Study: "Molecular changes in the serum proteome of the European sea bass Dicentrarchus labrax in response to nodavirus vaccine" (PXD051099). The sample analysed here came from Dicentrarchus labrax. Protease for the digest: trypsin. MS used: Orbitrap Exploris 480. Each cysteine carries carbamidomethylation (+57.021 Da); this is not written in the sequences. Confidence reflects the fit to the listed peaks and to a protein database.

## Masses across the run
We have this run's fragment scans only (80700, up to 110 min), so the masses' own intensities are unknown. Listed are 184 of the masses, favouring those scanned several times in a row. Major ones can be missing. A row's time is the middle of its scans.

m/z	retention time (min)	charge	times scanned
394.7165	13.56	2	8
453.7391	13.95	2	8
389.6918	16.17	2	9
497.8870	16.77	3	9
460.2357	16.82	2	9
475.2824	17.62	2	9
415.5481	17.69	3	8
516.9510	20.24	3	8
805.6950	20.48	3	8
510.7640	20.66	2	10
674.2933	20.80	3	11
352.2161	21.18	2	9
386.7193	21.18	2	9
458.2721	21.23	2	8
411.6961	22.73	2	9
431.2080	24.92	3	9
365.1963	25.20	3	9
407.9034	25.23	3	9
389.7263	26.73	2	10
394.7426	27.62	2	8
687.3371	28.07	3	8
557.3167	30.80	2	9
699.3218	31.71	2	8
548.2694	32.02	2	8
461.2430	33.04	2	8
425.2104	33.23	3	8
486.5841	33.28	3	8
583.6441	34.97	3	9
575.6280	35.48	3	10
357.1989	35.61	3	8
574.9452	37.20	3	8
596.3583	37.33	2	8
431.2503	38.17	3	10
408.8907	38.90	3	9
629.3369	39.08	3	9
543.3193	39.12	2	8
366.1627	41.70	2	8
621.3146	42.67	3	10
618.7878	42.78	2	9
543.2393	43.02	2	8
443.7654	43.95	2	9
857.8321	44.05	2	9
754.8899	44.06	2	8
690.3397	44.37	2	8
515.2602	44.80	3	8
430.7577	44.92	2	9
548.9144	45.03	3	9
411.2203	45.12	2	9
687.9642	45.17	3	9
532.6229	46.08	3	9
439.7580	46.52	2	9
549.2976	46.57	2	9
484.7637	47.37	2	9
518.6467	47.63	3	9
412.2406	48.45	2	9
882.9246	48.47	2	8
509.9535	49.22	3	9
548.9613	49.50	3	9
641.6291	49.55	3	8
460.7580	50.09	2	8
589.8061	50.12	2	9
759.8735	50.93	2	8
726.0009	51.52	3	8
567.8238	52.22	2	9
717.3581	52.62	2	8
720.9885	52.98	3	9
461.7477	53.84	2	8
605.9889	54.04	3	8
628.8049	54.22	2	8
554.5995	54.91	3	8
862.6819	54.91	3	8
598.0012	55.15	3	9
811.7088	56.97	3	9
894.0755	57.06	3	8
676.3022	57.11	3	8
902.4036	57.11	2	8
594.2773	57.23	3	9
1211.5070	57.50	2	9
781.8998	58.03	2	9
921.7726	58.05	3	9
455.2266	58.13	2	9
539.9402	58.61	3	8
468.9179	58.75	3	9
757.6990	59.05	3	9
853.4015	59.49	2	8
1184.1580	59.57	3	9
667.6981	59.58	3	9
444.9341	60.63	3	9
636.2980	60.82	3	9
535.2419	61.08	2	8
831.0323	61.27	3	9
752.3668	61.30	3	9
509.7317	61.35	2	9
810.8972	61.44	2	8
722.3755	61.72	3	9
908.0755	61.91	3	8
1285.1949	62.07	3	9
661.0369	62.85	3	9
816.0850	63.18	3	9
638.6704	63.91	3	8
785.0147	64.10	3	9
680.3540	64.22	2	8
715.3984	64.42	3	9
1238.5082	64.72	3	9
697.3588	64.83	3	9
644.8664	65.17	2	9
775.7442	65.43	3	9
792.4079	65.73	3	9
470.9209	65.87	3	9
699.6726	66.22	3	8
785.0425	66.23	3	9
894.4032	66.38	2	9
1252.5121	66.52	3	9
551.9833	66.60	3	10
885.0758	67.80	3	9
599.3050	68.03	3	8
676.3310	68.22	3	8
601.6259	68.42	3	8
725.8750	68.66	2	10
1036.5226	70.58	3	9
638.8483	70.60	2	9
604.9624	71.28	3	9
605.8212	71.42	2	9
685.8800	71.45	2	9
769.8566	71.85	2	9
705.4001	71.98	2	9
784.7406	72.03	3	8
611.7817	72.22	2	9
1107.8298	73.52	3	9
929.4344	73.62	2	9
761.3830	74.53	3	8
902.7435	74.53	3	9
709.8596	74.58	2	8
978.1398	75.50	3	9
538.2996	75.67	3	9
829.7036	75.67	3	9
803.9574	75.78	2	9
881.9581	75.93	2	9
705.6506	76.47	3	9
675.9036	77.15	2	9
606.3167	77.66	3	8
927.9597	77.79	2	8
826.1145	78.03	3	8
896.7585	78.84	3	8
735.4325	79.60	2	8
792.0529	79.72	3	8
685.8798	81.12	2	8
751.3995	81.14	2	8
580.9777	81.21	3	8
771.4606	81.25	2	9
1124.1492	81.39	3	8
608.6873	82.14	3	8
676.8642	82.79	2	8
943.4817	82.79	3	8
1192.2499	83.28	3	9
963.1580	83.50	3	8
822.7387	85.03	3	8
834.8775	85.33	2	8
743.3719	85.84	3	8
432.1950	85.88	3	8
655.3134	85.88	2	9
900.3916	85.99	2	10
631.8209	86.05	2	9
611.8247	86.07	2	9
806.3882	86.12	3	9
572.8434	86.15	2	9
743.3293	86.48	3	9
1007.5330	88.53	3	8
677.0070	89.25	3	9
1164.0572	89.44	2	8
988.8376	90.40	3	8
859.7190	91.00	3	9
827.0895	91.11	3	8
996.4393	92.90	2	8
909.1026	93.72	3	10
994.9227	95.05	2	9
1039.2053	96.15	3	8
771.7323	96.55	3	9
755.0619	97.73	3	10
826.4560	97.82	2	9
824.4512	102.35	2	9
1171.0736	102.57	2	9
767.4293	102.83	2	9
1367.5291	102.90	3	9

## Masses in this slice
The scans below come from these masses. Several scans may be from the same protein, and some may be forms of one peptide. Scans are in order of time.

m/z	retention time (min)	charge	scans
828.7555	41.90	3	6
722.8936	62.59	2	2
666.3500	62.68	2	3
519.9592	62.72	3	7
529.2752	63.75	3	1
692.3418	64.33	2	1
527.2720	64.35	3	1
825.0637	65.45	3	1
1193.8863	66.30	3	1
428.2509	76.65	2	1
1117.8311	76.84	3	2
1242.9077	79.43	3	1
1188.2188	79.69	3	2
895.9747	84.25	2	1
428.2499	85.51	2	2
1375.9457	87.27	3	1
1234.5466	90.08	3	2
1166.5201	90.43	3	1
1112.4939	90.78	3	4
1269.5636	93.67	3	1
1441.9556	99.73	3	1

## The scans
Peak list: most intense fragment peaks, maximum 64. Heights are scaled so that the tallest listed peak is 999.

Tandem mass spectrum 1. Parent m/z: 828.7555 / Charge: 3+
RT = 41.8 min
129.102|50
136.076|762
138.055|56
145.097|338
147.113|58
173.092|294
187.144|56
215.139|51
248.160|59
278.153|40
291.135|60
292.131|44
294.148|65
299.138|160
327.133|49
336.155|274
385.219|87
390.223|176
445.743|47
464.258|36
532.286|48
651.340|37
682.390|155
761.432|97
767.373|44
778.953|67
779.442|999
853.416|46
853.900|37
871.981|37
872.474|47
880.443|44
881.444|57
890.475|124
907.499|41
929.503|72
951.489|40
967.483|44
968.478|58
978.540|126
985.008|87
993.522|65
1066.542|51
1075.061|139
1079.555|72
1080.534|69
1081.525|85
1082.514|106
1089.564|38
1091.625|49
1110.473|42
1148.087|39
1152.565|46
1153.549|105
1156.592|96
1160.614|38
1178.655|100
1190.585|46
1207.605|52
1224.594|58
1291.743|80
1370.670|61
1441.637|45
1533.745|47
Interpretation: TAYYQDADHKLSLAQPPSLHTK
Estimated confidence: secure
Protein: a variant or close relative of Alpha-2-macroglobulin (LOC127362165, A0A8P4G730)
Peaks accounted for: {"y1": 147.11, "y2": 248.16, "y3": 385.22, "y6": 682.39, "y7": 779.44, "y7^2": 390.22, "y8": 907.50, "y9": 978.54, "y10": 1091.63, "y11": 1178.66, "y12": 1291.74, "y14^2": 778.95, "y16^2": 871.98, "y17^2": 929.50, "y18^2": 993.52, "y19^2": 1075.06, "y20^2": 1156.59, "b2": 173.09, "b3": 336.16, "b15^2": 853.42, "y1-H2O": 129.10, "y7-H2O": 761.43, "y8-NH3": 890.48, "y8-NH3^2": 445.74, "y18-NH3^2": 985.01, "y19-NH3^2": 1066.54, "y20-NH3^2": 1148.09, "a2": 145.10, "int(YQ)": 292.13, "int(YY-CO)": 299.14, "int(YY)": 327.13, "int(PPSLH)": 532.29, "immonium Y": 136.08}

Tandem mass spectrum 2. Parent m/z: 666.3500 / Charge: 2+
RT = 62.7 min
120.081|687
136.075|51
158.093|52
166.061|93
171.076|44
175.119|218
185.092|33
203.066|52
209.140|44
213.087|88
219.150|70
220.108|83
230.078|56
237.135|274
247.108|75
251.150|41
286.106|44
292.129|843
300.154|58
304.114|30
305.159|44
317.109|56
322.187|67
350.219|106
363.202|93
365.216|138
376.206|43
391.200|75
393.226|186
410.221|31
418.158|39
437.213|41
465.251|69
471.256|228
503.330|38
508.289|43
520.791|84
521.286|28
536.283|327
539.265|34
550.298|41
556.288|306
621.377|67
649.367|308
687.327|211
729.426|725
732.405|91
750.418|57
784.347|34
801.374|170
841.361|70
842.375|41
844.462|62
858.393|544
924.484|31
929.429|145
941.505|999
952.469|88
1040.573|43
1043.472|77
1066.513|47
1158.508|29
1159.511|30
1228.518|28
Interpretation: SGFVPDPESLKR
Estimated confidence: secure
Protein: a variant or close relative of Alpha-2-macroglobulin (LOC127362165, A0A8P4G730)
Peaks accounted for: {"y1": 175.12, "y4": 503.33, "y6": 729.43, "y6^2": 365.22, "y8": 941.51, "y8^2": 471.26, "y9": 1040.57, "y9^2": 520.79, "b3": 292.13, "b4": 391.20, "y1-NH3": 158.09, "y8-NH3": 924.48, "a4": 363.20, "int(PD-CO)": 185.09, "int(PD)": 213.09, "immonium F": 120.08}

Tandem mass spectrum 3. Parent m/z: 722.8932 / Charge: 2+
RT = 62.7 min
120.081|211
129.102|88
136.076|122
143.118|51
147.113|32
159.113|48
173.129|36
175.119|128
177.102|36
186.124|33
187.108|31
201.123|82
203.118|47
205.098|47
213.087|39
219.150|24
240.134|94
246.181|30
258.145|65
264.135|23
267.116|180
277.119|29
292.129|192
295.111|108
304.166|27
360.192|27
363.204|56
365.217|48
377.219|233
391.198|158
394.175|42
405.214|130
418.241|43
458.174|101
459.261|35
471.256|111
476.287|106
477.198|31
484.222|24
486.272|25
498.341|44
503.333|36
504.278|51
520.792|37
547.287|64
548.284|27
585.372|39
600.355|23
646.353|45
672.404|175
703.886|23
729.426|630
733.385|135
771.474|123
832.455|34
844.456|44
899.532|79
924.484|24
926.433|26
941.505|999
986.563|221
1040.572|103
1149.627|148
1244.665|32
Relative to scan 2, the neutral mass is about 113.09 Da heavier. Shared peaks include that scan's y1, y4, y6, y6^2, y8, y8^2, y9 and y9^2. Moved by the same mass: scan 2's b3 to 405.21 (b4 here), b4 to 504.28 (b5 here).
Interpretation: LSGFVPDPESLKR
Estimated confidence: secure
Protein: a variant or close relative of Alpha-2-macroglobulin (LOC127362165, A0A8P4G730)
Peaks accounted for: {"y1": 175.12, "y4": 503.33, "y6": 729.43, "y6^2": 365.22, "y7": 844.46, "y8": 941.51, "y8^2": 471.26, "y9": 1040.57, "y9^2": 520.79, "y11": 1244.67, "b2": 201.12, "b3": 258.15, "b4": 405.21, "b5": 504.28, "y8-NH3": 924.48, "b3-H2O": 240.13, "b5-H2O": 486.27, "a2": 173.13, "a4": 377.22, "a5": 476.29, "int(GF-CO)": 177.10, "int(GF)": 205.10, "int(PD)": 213.09, "int(SGF)": 292.13, "int(GFV)": 304.17, "int(SGFV)": 391.20, "immonium F": 120.08}

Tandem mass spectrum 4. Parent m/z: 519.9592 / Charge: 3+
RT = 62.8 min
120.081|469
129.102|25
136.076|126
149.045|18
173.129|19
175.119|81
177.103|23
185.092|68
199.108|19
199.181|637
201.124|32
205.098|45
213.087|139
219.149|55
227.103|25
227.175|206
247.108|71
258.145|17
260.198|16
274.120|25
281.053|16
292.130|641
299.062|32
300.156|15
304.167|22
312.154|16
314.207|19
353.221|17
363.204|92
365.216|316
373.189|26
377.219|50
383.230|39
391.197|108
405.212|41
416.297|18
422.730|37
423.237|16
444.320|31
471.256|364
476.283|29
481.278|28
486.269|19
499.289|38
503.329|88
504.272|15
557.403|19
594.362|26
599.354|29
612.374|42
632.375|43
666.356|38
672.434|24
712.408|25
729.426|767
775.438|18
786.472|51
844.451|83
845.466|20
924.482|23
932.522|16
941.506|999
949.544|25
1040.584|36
Against scan 3, the neutral mass is about 113.08 Da heavier. Recurring here: scan 3's y1, y4, y6, y6^2, y7, y8, y8^2 and y9. Moved by the same mass: scan 3's b2 to 314.21 (b3 here).
Interpretation: ILSGFVPDPESLKR
Estimated confidence: secure
Protein: a variant or close relative of Alpha-2-macroglobulin (LOC127362165, A0A8P4G730)
Peaks accounted for: {"y1": 175.12, "y3": 416.30, "y4": 503.33, "y5": 632.38, "y6": 729.43, "y6^2": 365.22, "y7": 844.45, "y7^2": 422.73, "y8": 941.51, "y8^2": 471.26, "y9": 1040.58, "y12^2": 666.36, "b2": 227.18, "b3": 314.21, "y8-NH3": 924.48, "b4-H2O": 353.22, "b6-H2O": 599.35, "a2": 199.18, "int(LS-CO)": 173.13, "int(GF-CO)": 177.10, "int(PD-CO)": 185.09, "int(PE-CO)": 199.11, "int(LS)": 201.12, "int(GF)": 205.10, "int(PD)": 213.09, "int(PE)": 227.10, "int(LSG)": 258.15, "int(SGF-H2O)": 274.12, "int(SGF)": 292.13, "int(GFV)": 304.17, "int(VPD)": 312.15, "int(SGFV)": 391.20, "int(LSGF)": 405.21, "immonium F": 120.08}

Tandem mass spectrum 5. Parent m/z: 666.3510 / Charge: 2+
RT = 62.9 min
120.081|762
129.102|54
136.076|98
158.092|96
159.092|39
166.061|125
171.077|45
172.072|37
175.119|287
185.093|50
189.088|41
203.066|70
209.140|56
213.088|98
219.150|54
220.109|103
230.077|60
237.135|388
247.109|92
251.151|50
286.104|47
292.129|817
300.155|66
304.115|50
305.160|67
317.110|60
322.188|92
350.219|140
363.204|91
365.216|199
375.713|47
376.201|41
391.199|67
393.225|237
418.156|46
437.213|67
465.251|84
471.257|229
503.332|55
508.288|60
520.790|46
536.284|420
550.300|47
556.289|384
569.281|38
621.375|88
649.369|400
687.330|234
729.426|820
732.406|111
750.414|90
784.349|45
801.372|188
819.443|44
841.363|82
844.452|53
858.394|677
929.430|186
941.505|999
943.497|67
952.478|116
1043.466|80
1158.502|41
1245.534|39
Same precursor as scan 2 and at about the same time. Recurring here: that scan's b4, y1, y4, y6, y6^2, y8, y8^2 and y9^2.
Interpretation: SGFVPDPESLKR
Estimated confidence: secure
Protein: a variant or close relative of Alpha-2-macroglobulin (LOC127362165, A0A8P4G730)
Peaks accounted for: {"y1": 175.12, "y4": 503.33, "y6": 729.43, "y6^2": 365.22, "y7": 844.45, "y8": 941.51, "y8^2": 471.26, "y9^2": 520.79, "b3": 292.13, "b4": 391.20, "y1-NH3": 158.09, "a4": 363.20, "int(PD-CO)": 185.09, "int(PD)": 213.09, "immonium F": 120.08}

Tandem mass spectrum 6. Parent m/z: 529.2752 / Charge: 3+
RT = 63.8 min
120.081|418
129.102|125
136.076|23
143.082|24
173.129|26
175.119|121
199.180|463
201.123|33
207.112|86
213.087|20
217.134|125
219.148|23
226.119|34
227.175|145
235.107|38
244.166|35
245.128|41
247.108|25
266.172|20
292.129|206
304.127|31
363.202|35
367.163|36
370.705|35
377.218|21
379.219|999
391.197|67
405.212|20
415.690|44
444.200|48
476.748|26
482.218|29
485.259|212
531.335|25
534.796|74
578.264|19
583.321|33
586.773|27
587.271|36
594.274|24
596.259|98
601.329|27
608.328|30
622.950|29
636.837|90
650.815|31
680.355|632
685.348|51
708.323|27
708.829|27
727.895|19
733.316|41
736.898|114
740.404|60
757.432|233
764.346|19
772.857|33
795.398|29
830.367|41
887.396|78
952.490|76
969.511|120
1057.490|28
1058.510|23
Interpretation: unknown

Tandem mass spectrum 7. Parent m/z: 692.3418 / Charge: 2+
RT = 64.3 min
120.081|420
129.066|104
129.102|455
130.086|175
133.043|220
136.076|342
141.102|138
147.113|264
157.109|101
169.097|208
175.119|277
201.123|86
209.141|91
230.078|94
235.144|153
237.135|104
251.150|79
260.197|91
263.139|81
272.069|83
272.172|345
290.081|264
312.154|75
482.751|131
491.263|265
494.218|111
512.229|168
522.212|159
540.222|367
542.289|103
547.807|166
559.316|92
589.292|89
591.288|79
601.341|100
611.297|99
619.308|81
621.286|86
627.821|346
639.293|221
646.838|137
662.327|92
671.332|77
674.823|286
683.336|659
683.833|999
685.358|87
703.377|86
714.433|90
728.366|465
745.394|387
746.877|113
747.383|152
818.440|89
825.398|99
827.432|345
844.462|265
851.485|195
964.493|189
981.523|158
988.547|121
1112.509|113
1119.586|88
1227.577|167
Interpretation: ECLHVWMRPR
Estimated confidence: secure
Protein: a variant or close relative of Alpha-2-macroglobulin (LOC127362165, A0A8P4G730)
Peaks accounted for: {"y1": 175.12, "y2": 272.17, "y4": 559.32, "y5": 745.39, "y6": 844.46, "y7": 981.52, "y7^2": 491.26, "y8^2": 547.81, "y9^2": 627.82, "b2": 290.08, "b4": 540.22, "b5": 639.29, "b8": 1112.51, "y1-H2O": 157.11, "y4-NH3": 542.29, "y5-NH3": 728.37, "y6-NH3": 827.43, "y7-NH3": 964.49, "y7-NH3^2": 482.75, "y9-NH3^2": 619.31, "b2-H2O": 272.07, "b4-H2O": 522.21, "b5-H2O": 621.29, "a4": 512.23, "a5": 611.30, "prec-H2O^2": 683.34, "prec-NH3^2": 683.83, "int(HV-CO)": 209.14, "int(HV)": 237.14, "int(LH)": 251.15, "immonium C(cam)": 133.04}

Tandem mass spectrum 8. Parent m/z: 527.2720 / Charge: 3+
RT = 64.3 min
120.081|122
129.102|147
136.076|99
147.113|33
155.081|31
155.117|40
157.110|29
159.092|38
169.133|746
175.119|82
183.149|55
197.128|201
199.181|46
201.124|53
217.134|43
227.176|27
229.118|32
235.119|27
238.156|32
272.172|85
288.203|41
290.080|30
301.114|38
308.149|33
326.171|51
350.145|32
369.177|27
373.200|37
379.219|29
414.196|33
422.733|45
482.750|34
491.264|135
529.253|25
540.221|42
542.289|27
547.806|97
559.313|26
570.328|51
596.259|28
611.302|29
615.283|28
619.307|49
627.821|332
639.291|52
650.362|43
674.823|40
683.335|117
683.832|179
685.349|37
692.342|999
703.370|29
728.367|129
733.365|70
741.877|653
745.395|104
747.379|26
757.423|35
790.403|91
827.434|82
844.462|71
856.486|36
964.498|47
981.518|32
Compared with scan 7, the neutral mass is about 196.13 Da heavier. The peaks in common include scan 7's y2, y4, y5, y6, y7, y7^2, y8^2 and y9^2.
Interpretation: PVECLHVWMRPR
Estimated confidence: secure
Protein: a variant or close relative of Alpha-2-macroglobulin (LOC127362165, A0A8P4G730)
Peaks accounted for: {"y1": 175.12, "y2": 272.17, "y4": 559.31, "y5": 745.40, "y5^2": 373.20, "y6": 844.46, "y6^2": 422.73, "y7": 981.52, "y7^2": 491.26, "y8^2": 547.81, "y9^2": 627.82, "y10^2": 692.34, "y11^2": 741.88, "b2": 197.13, "b3": 326.17, "y1-H2O": 157.11, "y4-NH3": 542.29, "y5-NH3": 728.37, "y6-NH3": 827.43, "y7-NH3": 964.50, "y7-NH3^2": 482.75, "y9-NH3^2": 619.31, "y10-H2O^2": 683.34, "y10-NH3^2": 683.83, "y11-NH3^2": 733.37, "a2": 169.13, "prec^2": 790.40, "int(VE-CO)": 201.12, "int(VE)": 229.12, "int(EC)": 290.08, "int(ECLH)": 540.22, "immonium W": 159.09}

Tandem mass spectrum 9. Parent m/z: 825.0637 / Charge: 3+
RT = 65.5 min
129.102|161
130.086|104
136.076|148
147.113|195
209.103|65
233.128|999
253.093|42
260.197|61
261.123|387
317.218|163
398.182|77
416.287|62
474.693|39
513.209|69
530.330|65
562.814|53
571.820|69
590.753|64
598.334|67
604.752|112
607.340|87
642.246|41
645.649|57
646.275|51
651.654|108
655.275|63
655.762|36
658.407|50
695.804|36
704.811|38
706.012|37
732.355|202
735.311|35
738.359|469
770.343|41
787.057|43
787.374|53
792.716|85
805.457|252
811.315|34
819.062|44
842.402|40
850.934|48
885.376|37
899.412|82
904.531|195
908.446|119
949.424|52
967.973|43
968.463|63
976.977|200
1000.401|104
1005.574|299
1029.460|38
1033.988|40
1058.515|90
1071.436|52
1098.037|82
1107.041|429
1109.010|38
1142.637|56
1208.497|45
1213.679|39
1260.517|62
Interpretation: PYPYHDEKDDAHTVFQNVGLK
Estimated confidence: secure
Protein: a variant or close relative of Alpha-2-macroglobulin (LOC127362165, A0A8P4G730)
Peaks accounted for: {"y1": 147.11, "y2": 260.20, "y3": 317.22, "y4": 416.29, "y5": 530.33, "y7": 805.46, "y8": 904.53, "y9": 1005.57, "y10": 1142.64, "y10^2": 571.82, "y11": 1213.68, "y11^2": 607.34, "y15^2": 850.93, "y16^2": 908.45, "y17^2": 976.98, "y18^2": 1058.52, "y18^3": 706.01, "y19^2": 1107.04, "y19^3": 738.36, "y20^3": 792.72, "b2": 261.12, "b10": 1260.52, "b17^2": 1029.46, "y1-H2O": 129.10, "y1-NH3": 130.09, "y10-H2O^2": 562.81, "y11-H2O^2": 598.33, "y17-H2O^2": 967.97, "y17-NH3^2": 968.46, "y19-H2O^2": 1098.04, "a2": 233.13, "prec-H2O^3": 819.06, "int(AH)": 209.10, "int(HD)": 253.09, "int(PYH)": 398.18, "int(PYHD)": 513.21, "int(PYHDEK)": 770.34, "immonium Y": 136.08}

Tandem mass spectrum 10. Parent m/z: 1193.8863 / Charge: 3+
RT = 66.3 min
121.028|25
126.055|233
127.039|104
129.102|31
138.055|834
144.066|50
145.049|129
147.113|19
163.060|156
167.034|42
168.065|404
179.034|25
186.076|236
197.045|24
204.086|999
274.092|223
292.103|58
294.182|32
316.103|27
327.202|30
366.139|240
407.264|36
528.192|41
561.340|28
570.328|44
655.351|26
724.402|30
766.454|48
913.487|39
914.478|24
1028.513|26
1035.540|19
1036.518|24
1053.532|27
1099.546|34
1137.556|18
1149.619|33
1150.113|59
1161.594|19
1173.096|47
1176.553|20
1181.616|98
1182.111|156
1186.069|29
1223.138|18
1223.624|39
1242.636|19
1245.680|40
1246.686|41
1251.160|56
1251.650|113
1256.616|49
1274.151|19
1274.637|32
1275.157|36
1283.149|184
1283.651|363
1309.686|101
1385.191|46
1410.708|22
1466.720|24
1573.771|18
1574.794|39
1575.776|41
Interpretation: VKAVYYNNTPIADM[Oxidation]PVYLFK with an N-glycan of about 1216 Da, composition not settled, taking the precursor as the M+1 isotope peak
Estimated confidence: probable
Protein: a variant or close relative of Alpha-2-macroglobulin (LOC127362165, A0A8P4G730)
Peaks accounted for: {"y1": 147.11, "y2": 294.18, "y3": 407.26, "y4": 570.33, "y6": 766.45, "y7": 913.49, "y8": 1028.51, "y9": 1099.55, "y11": 1309.69, "y11^2": 655.35, "b5": 561.34, "b6": 724.40, "b9": 1053.53, "y1-H2O": 129.10, "y11-CH4SO": 1245.68, "b9-H2O": 1035.54, "b9-NH3": 1036.52, "HexNAc fragment": 138.06, "HexNAc fragment": 144.07, "HexNAc-2H2O": 168.07, "HexNAc-H2O": 186.08, "HexNAc": 204.09, "HexHexNAc": 366.14, "Hex2HexNAc": 528.19, "Y0^2": 1181.62, "Y1^2": 1283.15, "Y0^2 13C": 1182.11, "y11-CH4SO 13C": 1246.69, "Y1^2 13C": 1283.65}

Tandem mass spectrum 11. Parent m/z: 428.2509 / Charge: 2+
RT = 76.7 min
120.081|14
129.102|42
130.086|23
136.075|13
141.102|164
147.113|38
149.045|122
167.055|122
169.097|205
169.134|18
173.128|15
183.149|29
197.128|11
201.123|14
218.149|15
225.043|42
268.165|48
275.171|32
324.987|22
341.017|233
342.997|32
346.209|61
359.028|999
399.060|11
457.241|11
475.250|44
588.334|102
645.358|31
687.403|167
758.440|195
Interpretation: PAVLEAGAK
Estimated confidence: secure
Protein: a variant or close relative of Alpha-2-macroglobulin (LOC127362165, A0A8P4G730)
Peaks accounted for: {"y1": 147.11, "y2": 218.15, "y3": 275.17, "y4": 346.21, "y5": 475.25, "y6": 588.33, "y7": 687.40, "y8": 758.44, "b2": 169.10, "b3": 268.17, "y1-H2O": 129.10, "y1-NH3": 130.09, "y2-NH3": 201.12, "y5-H2O": 457.24, "a2": 141.10}

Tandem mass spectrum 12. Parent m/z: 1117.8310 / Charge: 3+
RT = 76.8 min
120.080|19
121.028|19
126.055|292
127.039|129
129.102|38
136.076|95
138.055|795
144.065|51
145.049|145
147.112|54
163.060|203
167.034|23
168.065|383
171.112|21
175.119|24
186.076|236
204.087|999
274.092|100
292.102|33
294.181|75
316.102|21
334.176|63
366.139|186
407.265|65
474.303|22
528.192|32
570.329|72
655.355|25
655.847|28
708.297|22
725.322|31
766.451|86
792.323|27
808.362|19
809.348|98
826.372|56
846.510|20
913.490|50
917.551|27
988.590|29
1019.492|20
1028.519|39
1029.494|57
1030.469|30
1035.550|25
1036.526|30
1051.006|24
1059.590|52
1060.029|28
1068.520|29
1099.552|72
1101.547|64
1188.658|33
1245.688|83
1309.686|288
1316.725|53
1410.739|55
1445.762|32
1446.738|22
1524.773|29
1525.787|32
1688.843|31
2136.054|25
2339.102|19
Interpretation: unknown

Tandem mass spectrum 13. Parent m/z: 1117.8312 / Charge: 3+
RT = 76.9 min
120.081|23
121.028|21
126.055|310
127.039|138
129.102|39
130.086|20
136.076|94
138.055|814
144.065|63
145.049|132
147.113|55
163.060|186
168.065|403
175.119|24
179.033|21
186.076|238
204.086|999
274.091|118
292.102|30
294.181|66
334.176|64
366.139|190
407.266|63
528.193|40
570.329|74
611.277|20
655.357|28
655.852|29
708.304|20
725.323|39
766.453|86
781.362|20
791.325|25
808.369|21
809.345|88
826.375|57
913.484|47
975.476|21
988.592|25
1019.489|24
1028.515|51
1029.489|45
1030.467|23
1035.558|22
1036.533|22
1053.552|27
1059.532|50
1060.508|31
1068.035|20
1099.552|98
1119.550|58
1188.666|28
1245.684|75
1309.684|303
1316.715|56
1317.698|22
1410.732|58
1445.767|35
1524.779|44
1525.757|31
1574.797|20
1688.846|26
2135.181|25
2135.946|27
Interpretation: no reliable match

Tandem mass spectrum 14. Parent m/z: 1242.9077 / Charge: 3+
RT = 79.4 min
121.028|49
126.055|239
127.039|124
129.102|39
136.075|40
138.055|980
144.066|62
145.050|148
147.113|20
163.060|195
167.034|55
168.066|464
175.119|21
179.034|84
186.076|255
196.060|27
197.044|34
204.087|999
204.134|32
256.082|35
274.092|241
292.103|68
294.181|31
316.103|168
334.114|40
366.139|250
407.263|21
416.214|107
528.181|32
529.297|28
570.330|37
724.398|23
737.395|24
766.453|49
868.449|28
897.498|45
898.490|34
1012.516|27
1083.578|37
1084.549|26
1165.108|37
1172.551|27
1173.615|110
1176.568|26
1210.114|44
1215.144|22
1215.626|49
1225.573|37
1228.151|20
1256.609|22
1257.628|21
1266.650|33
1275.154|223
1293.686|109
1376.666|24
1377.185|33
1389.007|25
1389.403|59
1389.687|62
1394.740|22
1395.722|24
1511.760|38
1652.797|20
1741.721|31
Interpretation: VKAVYYNNTPIADMPVYLFK, glycosylated (about 1378 Da of glycan, composition uncertain), taking the precursor as the M+2 isotope peak
Estimated confidence: probable
Protein: a variant or close relative of Alpha-2-macroglobulin (LOC127362165, A0A8P4G730)
Peaks accounted for: {"y1": 147.11, "y2": 294.18, "y3": 407.26, "y3^2": 204.13, "y4": 570.33, "y6": 766.45, "y7": 897.50, "y8": 1012.52, "y11": 1293.69, "y12": 1394.74, "b6": 724.40, "y1-H2O": 129.10, "HexNAc fragment": 138.06, "HexNAc fragment": 144.07, "HexNAc-2H2O": 168.07, "HexNAc-H2O": 186.08, "HexNAc": 204.09, "HexHexNAc": 366.14, "Y0^2": 1173.62, "Y1^2": 1275.15, "Y2^2": 1376.67, "immonium Y": 136.08}

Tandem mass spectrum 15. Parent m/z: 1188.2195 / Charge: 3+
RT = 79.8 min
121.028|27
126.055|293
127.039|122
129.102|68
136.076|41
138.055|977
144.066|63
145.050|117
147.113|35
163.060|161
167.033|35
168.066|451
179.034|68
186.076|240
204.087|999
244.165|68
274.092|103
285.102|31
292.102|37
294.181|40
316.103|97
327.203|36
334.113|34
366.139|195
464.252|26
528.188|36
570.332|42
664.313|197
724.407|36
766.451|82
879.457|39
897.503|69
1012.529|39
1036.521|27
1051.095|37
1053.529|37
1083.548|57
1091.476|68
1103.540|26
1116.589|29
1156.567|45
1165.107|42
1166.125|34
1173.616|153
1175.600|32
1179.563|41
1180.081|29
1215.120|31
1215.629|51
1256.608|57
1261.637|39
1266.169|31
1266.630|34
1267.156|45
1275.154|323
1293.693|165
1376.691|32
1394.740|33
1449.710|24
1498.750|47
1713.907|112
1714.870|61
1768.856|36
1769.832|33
Interpretation: VKAVYYNNTPIADMPVYLFK with an N-glycan of about 1216 Da, composition not settled
Estimated confidence: probable
Protein: a variant or close relative of Alpha-2-macroglobulin (LOC127362165, A0A8P4G730)
Peaks accounted for: {"y1": 147.11, "y2": 294.18, "y4": 570.33, "y6": 766.45, "y7": 897.50, "y8": 1012.53, "y9": 1083.55, "y11": 1293.69, "y12": 1394.74, "b6": 724.41, "b9": 1053.53, "b13": 1449.71, "y1-H2O": 129.10, "y15-NH3": 1768.86, "b9-NH3": 1036.52, "HexNAc fragment": 138.06, "HexNAc fragment": 144.07, "HexNAc-2H2O": 168.07, "HexNAc-H2O": 186.08, "HexNAc": 204.09, "HexHexNAc": 366.14, "Hex2HexNAc": 528.19, "Y0^2": 1173.62, "Y1^2": 1275.15, "Y2^2": 1376.69, "immonium Y": 136.08}

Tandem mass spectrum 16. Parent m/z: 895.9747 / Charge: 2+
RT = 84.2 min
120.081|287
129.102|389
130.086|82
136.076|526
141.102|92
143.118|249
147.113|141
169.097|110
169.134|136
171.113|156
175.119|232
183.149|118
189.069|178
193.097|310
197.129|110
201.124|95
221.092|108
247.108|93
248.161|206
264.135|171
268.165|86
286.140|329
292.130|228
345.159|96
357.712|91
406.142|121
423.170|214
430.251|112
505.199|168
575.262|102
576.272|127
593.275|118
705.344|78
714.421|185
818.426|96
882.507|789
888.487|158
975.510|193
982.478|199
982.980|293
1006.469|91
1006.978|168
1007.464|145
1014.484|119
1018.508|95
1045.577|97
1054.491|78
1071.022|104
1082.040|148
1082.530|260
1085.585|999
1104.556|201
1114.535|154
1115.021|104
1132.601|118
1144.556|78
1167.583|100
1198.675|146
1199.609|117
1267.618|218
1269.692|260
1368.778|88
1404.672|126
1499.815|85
Interpretation: QYMVAIPAVLEAGAETK
Estimated confidence: secure
Protein: Alpha-2-macroglobulin (LOC127362165, A0A8P4G730)
Peaks accounted for: {"y1": 147.11, "y2": 248.16, "y7": 705.34, "y8": 818.43, "y11": 1085.59, "y12": 1198.68, "y14": 1368.78, "y15": 1499.82, "b2": 292.13, "b3": 423.17, "b5": 593.28, "y1-H2O": 129.10, "y1-NH3": 130.09, "b3-NH3": 406.14, "b5-H2O": 575.26, "a2": 264.14, "int(PAV)": 268.17, "immonium Y": 136.08}
Probable second peptide in the scan: GIDLFKGPQYYHYESPMILAMGR [z=3] - b2 171.11, y1 175.12, b3 286.14, y9 975.51, y10 1104.56, y11 1267.62, y12 1404.67

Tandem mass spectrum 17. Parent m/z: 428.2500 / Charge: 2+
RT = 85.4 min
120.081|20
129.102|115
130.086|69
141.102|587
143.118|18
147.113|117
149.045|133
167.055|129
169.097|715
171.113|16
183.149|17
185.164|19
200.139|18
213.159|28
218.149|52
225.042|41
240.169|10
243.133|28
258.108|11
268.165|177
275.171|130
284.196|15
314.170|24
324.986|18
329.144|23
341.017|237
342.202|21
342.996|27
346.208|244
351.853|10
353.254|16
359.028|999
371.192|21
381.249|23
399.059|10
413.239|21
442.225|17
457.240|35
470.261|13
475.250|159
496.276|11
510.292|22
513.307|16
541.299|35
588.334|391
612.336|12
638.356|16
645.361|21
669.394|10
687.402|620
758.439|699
The same precursor as scan 11, but 9 min later. Shared peaks include scan 11's y1, y2, y3, y4, y5, y6, y7 and y8.
Interpretation: PAVLEAGAK
Estimated confidence: secure
Protein: a variant or close relative of Alpha-2-macroglobulin (LOC127362165, A0A8P4G730)
Peaks accounted for: {"y1": 147.11, "y2": 218.15, "y3": 275.17, "y4": 346.21, "y5": 475.25, "y6": 588.33, "y7": 687.40, "y8": 758.44, "b2": 169.10, "b3": 268.17, "b4": 381.25, "b5": 510.29, "b7": 638.36, "y1-H2O": 129.10, "y1-NH3": 130.09, "y2-H2O": 200.14, "y5-H2O": 457.24, "y7-H2O": 669.39, "a2": 141.10, "a3": 240.17, "a4": 353.25, "int(AV-CO)": 143.12, "int(AV)": 171.11, "int(VL-CO)": 185.16, "int(VL)": 213.16, "int(LE)": 243.13, "int(EAG)": 258.11, "int(AVL)": 284.20, "int(LEA)": 314.17, "int(EAGA)": 329.14, "int(VLE)": 342.20, "int(LEAG)": 371.19, "int(AVLE)": 413.24}

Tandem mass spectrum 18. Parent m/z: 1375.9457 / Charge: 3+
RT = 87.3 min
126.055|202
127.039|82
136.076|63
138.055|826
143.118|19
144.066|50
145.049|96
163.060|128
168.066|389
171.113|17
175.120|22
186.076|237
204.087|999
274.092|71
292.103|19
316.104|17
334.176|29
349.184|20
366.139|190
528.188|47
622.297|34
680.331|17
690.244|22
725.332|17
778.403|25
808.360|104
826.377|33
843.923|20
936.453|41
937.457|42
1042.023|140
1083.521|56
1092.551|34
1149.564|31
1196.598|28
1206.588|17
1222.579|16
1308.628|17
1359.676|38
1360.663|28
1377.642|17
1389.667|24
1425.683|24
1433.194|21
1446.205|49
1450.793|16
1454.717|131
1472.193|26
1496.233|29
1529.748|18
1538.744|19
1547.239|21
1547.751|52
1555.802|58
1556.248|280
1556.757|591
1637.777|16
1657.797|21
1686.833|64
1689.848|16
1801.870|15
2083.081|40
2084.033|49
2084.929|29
Interpretation: unknown

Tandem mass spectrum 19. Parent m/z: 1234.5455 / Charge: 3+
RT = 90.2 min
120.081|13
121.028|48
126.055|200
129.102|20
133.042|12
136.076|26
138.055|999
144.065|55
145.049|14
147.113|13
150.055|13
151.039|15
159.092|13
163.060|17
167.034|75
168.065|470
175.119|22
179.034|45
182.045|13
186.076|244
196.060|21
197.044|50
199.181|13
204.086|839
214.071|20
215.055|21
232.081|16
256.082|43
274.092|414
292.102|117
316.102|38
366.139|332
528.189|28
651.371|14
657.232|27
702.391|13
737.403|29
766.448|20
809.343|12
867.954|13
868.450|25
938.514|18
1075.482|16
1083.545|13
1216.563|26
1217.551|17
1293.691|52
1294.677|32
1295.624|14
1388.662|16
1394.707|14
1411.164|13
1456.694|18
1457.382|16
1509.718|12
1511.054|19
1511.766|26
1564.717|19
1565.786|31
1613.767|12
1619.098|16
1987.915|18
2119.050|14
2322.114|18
Interpretation: AVYYNNTPIADMPVYLFK carrying about 1582 Da of N-glycan of unsettled composition, taking the precursor as the M+1 isotope peak
Estimated confidence: probable
Protein: a variant or close relative of Alpha-2-macroglobulin (LOC127362165, A0A8P4G730)
Peaks accounted for: {"y1": 147.11, "y6": 766.45, "y9": 1083.55, "y11": 1293.69, "y1-H2O": 129.10, "b7-NH3": 809.34, "HexNAc fragment": 138.06, "HexNAc fragment": 144.07, "HexNAc-2H2O": 168.07, "HexNAc-H2O": 186.08, "HexNAc": 204.09, "HexHexNAc": 366.14, "Hex2HexNAc": 528.19, "Y0": 2119.05, "Y1": 2322.11, "immonium F": 120.08, "immonium Y": 136.08}

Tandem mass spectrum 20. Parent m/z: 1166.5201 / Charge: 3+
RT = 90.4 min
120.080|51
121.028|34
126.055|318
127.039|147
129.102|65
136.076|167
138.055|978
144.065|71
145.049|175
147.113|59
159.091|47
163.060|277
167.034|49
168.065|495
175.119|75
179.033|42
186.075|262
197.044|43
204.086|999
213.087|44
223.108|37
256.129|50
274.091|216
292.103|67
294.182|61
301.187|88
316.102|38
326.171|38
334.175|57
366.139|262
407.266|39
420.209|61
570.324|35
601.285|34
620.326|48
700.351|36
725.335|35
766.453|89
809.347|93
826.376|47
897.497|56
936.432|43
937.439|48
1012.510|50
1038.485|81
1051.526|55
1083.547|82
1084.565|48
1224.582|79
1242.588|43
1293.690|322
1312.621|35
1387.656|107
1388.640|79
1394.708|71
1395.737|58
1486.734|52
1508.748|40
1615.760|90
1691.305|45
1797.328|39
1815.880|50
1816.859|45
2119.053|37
Interpretation: none found

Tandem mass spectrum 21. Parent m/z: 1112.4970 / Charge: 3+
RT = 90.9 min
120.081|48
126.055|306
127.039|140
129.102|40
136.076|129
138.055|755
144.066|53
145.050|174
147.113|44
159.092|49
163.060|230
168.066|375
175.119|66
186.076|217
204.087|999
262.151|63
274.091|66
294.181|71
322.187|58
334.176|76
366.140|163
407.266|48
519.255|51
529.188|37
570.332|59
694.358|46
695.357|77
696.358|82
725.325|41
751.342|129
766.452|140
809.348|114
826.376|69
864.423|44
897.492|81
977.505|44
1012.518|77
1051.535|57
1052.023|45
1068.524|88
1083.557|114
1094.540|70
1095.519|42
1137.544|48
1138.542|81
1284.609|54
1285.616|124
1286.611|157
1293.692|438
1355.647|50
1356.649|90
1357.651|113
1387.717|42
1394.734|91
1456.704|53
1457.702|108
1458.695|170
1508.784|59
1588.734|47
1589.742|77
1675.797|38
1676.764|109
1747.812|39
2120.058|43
Interpretation: no confident match

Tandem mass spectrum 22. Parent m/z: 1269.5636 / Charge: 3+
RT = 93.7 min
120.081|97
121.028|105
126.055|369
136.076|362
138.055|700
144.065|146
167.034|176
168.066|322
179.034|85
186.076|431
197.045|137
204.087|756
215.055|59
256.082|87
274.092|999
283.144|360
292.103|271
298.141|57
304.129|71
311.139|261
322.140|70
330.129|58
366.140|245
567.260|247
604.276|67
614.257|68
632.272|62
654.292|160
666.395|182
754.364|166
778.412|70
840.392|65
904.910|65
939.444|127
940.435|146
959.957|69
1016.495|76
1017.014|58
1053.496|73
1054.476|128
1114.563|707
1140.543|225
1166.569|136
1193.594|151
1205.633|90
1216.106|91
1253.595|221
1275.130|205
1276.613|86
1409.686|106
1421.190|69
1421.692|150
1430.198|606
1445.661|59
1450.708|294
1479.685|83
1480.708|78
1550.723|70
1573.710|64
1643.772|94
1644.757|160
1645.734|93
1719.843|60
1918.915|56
Interpretation: unidentified

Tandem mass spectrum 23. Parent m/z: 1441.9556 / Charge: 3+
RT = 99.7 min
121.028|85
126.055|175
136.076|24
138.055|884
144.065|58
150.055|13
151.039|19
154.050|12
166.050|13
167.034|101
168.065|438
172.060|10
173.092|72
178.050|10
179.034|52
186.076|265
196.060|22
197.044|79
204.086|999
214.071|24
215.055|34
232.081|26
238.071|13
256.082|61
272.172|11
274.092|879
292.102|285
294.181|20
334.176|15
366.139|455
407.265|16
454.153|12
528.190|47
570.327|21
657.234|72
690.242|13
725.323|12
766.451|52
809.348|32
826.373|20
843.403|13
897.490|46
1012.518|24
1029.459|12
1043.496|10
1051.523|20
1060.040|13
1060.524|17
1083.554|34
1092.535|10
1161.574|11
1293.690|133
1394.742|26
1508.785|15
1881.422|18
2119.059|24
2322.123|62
Interpretation: AVYYN[Glycan:HexNAc4Hex5NeuAc2]NTPIADMPVYLFK
Estimated confidence: probable
Protein: a variant or close relative of Alpha-2-macroglobulin (LOC127362165, A0A8P4G730)
Peaks accounted for: {"y2": 294.18, "y3": 407.27, "y4": 570.33, "y6": 766.45, "y7": 897.49, "y8": 1012.52, "y9": 1083.55, "y11": 1293.69, "y12": 1394.74, "y13": 1508.79, "b3": 334.18, "b6": 725.32, "b7": 826.37, "b7-NH3": 809.35, "HexNAc fragment": 138.06, "HexNAc fragment": 144.07, "HexNAc-2H2O": 168.07, "HexNAc-H2O": 186.08, "HexNAc": 204.09, "NeuAc-H2O": 274.09, "NeuAc": 292.10, "HexHexNAc": 366.14, "Hex2HexNAc": 528.19, "HexHexNAcNeuAc": 657.23, "Y0^2": 1060.04, "Y1^2": 1161.57, "Y0": 2119.06, "Y1": 2322.12, "immonium Y": 136.08}

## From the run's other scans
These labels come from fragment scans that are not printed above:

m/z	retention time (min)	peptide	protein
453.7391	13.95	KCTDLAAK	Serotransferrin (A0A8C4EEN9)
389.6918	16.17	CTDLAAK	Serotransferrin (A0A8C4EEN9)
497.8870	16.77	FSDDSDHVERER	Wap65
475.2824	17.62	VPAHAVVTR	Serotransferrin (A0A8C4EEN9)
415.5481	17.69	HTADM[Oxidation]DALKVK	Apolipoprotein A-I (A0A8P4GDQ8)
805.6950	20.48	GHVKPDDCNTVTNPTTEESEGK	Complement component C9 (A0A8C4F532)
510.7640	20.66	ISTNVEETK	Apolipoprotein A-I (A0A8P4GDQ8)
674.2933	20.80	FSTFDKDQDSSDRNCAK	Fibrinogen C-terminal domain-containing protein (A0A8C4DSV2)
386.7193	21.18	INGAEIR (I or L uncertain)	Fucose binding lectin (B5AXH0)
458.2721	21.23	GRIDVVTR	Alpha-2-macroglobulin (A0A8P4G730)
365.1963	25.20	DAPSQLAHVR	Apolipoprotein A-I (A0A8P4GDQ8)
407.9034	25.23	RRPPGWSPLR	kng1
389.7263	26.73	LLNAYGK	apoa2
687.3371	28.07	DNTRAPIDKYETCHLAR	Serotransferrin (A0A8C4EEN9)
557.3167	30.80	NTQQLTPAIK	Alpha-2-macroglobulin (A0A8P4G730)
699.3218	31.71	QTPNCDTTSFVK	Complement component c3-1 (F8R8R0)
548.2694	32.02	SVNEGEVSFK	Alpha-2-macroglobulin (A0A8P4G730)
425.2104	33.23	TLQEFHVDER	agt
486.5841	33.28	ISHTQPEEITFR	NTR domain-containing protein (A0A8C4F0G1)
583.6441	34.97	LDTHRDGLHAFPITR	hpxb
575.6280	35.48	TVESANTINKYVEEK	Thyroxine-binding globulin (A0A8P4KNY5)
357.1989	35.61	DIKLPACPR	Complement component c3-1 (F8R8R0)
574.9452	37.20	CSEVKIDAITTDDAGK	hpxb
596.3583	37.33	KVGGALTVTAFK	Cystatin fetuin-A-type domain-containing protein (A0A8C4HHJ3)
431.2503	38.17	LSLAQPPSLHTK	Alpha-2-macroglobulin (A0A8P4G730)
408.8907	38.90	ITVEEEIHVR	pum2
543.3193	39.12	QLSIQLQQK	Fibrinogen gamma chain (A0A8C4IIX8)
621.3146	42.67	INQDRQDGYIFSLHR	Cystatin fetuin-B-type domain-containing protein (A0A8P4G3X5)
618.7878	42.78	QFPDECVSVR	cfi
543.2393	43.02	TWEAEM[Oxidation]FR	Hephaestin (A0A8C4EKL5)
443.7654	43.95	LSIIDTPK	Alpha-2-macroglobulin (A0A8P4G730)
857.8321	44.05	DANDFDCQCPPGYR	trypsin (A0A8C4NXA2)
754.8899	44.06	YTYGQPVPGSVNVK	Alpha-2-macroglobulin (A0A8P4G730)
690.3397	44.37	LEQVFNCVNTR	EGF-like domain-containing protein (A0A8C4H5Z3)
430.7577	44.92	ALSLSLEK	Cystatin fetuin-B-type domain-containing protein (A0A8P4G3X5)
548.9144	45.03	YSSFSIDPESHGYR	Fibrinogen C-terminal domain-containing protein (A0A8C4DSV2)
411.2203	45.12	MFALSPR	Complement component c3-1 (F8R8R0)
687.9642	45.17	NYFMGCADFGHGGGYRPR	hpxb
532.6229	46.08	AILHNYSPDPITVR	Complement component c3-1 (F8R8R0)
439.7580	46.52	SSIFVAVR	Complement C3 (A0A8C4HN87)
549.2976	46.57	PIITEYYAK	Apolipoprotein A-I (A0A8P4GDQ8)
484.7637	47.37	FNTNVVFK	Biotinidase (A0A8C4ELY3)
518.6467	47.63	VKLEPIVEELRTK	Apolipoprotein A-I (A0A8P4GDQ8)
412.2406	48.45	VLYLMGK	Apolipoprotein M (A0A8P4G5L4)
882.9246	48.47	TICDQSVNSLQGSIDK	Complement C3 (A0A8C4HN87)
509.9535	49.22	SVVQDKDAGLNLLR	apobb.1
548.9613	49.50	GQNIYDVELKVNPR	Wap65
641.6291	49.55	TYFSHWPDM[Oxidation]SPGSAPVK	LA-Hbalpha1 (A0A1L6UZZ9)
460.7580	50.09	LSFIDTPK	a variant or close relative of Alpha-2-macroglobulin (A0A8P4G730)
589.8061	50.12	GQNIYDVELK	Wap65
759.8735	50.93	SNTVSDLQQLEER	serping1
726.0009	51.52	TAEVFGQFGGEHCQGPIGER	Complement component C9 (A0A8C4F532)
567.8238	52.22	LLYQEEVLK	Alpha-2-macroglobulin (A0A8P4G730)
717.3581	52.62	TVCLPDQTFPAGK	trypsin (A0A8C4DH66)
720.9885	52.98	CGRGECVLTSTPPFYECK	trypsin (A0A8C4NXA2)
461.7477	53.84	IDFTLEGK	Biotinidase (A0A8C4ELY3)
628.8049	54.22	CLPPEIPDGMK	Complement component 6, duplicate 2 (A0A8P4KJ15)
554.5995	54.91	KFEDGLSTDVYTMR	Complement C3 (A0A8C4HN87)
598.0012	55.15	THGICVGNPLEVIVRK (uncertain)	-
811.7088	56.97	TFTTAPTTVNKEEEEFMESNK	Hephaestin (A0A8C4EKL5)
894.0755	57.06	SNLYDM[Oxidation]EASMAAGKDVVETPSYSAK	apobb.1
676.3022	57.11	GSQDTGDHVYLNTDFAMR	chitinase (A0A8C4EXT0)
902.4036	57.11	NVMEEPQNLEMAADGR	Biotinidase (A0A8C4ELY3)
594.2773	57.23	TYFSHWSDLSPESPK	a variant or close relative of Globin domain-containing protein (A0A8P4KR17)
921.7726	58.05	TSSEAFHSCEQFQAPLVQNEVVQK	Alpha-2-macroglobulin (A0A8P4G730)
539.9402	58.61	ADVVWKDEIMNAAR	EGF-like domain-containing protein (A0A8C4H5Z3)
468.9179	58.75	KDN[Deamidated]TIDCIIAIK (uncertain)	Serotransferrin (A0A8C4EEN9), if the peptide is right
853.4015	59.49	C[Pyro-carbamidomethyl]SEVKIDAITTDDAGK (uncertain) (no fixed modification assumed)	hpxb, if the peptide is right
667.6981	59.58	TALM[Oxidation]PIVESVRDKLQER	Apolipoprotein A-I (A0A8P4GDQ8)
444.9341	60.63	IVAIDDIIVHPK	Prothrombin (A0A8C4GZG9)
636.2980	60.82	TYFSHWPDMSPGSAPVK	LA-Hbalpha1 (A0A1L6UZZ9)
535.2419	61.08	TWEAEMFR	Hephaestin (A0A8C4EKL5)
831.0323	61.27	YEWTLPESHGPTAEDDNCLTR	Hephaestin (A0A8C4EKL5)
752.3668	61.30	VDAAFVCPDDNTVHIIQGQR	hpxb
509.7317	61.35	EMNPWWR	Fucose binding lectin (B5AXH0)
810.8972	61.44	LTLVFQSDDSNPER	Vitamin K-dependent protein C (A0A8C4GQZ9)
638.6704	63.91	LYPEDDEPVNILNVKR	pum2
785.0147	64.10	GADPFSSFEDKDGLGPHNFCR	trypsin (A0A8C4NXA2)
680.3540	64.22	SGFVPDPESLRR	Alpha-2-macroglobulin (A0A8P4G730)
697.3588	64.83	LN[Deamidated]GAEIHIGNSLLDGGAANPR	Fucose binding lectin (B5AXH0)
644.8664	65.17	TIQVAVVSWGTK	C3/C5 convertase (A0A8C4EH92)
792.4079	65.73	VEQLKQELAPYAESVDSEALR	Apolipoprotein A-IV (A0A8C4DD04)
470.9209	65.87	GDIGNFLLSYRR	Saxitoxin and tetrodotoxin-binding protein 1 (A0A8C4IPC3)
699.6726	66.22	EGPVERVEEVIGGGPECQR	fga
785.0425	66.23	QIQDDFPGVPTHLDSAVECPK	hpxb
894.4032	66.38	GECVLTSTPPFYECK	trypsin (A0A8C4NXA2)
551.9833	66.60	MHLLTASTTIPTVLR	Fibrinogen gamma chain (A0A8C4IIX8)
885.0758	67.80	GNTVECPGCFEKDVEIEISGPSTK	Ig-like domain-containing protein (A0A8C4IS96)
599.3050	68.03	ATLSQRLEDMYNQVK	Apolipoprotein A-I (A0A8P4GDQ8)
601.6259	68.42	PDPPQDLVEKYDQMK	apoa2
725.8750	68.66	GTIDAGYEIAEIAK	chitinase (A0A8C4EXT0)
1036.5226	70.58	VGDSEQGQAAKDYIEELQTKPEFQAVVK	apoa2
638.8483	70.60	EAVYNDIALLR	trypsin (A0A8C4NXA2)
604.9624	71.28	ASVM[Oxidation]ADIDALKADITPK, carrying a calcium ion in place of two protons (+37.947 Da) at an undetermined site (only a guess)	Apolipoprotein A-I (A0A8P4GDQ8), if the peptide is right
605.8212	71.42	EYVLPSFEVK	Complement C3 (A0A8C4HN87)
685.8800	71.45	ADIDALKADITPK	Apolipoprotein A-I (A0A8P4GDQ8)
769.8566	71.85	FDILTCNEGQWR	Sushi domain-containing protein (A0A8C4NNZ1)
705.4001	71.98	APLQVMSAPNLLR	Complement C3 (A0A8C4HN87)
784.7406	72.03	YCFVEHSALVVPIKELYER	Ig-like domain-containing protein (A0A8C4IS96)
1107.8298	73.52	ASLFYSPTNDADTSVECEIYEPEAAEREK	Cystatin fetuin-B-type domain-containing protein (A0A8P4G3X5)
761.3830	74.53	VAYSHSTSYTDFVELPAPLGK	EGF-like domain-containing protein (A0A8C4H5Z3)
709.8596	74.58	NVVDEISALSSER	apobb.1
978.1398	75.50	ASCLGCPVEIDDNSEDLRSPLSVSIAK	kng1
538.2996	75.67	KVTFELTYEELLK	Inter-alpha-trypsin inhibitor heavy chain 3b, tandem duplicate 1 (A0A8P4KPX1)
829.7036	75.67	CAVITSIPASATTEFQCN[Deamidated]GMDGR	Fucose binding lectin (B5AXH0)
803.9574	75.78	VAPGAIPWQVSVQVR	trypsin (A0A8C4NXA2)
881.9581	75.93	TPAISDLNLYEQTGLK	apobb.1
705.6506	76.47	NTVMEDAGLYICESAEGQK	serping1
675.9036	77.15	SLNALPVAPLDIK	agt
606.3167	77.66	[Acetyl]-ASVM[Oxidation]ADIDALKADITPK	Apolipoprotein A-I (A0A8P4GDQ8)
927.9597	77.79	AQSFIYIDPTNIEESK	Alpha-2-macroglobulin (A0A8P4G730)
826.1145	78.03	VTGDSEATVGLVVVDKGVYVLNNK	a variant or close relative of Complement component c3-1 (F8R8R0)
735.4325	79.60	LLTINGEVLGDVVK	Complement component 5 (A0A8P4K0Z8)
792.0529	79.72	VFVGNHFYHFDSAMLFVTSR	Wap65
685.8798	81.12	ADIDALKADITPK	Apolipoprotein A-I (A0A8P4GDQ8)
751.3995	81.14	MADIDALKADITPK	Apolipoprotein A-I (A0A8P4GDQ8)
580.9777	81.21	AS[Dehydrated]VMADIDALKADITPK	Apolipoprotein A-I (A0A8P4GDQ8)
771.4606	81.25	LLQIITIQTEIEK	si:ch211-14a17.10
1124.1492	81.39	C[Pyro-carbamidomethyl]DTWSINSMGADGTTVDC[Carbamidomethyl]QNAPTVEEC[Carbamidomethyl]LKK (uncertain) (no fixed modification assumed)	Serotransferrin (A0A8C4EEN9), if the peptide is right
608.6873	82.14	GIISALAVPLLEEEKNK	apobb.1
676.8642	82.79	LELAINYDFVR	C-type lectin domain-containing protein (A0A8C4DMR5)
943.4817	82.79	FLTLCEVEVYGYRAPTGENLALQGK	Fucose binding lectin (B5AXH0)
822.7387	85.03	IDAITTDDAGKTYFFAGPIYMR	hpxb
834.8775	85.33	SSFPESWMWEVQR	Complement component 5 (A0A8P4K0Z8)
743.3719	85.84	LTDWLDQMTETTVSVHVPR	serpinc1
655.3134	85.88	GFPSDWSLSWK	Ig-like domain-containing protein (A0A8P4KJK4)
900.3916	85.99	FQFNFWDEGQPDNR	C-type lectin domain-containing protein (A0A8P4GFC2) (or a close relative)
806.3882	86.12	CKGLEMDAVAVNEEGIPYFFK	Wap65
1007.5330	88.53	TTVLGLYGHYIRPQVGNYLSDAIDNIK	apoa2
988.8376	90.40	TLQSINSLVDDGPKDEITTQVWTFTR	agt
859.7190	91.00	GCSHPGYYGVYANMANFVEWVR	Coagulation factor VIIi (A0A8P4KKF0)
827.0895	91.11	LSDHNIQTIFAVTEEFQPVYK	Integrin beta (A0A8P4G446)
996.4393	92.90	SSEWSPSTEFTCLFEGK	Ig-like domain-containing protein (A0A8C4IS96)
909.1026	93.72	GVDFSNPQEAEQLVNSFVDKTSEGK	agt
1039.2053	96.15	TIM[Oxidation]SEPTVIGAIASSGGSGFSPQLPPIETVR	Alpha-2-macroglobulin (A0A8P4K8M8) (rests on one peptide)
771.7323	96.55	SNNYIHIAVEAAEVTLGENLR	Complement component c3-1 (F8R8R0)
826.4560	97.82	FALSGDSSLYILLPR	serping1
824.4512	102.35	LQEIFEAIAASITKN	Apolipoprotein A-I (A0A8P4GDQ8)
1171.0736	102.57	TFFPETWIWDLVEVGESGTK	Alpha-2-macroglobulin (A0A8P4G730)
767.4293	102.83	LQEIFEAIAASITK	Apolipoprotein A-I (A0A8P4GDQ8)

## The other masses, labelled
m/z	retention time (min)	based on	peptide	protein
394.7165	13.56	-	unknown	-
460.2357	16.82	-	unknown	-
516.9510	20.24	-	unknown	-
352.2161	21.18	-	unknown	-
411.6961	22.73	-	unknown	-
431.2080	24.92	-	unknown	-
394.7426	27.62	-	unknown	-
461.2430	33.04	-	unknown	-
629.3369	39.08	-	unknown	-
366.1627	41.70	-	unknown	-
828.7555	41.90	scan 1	TAYYQDADHKLSLAQPPSLHTK	a variant or close relative of Alpha-2-macroglobulin (A0A8P4G730)
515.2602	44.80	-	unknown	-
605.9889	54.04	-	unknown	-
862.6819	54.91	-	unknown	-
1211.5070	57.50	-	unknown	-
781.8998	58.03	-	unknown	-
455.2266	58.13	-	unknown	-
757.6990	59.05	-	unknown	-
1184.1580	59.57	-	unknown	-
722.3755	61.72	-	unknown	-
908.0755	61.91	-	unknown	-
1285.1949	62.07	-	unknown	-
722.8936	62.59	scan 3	LSGFVPDPESLKR	a variant or close relative of Alpha-2-macroglobulin (A0A8P4G730)
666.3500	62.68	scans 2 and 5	SGFVPDPESLKR	a variant or close relative of Alpha-2-macroglobulin (A0A8P4G730)
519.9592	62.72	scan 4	ILSGFVPDPESLKR	a variant or close relative of Alpha-2-macroglobulin (A0A8P4G730)
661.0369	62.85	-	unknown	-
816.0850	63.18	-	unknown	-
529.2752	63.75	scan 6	unknown	-
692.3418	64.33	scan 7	ECLHVWMRPR	a variant or close relative of Alpha-2-macroglobulin (A0A8P4G730)
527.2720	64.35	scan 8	PVECLHVWMRPR	a variant or close relative of Alpha-2-macroglobulin (A0A8P4G730)
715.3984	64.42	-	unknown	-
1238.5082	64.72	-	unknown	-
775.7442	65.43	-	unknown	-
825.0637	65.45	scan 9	PYPYHDEKDDAHTVFQNVGLK	a variant or close relative of Alpha-2-macroglobulin (A0A8P4G730)
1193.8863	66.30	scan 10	VKAVYYNNTPIADM[Oxidation]PVYLFK plus an N-glycan near 1216 Da; its composition is open, taking the precursor as the M+1 isotope peak	a variant or close relative of Alpha-2-macroglobulin (A0A8P4G730)
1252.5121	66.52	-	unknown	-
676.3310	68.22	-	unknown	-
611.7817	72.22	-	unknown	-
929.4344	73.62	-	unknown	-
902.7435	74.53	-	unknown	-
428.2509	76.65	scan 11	PAVLEAGAK	a variant or close relative of Alpha-2-macroglobulin (A0A8P4G730)
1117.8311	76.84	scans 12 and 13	unknown	-
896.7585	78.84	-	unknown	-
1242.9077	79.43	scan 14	VKAVYYNNTPIADMPVYLFK plus an N-glycan near 1378 Da; its composition is open, taking the precursor as the M+2 isotope peak	a variant or close relative of Alpha-2-macroglobulin (A0A8P4G730)
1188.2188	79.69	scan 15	VKAVYYNNTPIADMPVYLFK carrying about 1216 Da of N-glycan of unsettled composition	a variant or close relative of Alpha-2-macroglobulin (A0A8P4G730)
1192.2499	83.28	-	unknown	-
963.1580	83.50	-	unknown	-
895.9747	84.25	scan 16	QYMVAIPAVLEAGAETK	Alpha-2-macroglobulin (A0A8P4G730)
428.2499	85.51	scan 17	PAVLEAGAK	a variant or close relative of Alpha-2-macroglobulin (A0A8P4G730)
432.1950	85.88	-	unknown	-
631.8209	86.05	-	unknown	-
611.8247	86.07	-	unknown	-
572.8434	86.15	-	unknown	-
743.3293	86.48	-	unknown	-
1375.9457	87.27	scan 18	unknown	-
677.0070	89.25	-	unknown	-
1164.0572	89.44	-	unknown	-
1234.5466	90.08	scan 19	AVYYNNTPIADMPVYLFK plus an N-glycan near 1582 Da; its composition is open, taking the precursor as the M+1 isotope peak	a variant or close relative of Alpha-2-macroglobulin (A0A8P4G730)
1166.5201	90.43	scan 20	unknown	-
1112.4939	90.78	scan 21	unknown	-
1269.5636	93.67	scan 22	unknown	-
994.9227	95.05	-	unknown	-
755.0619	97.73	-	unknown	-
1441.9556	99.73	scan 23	AVYYN[Glycan:HexNAc4Hex5NeuAc2]NTPIADMPVYLFK	a variant or close relative of Alpha-2-macroglobulin (A0A8P4G730)
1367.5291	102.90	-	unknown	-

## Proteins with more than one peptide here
- Scans 1, 2, 3, 4, 5, 7, 8, 9, 10, 11, 14, 15, 16, 17, 19 and 23: 11 peptides of Alpha-2-macroglobulin (LOC127362165, A0A8P4G730) or of its close relatives.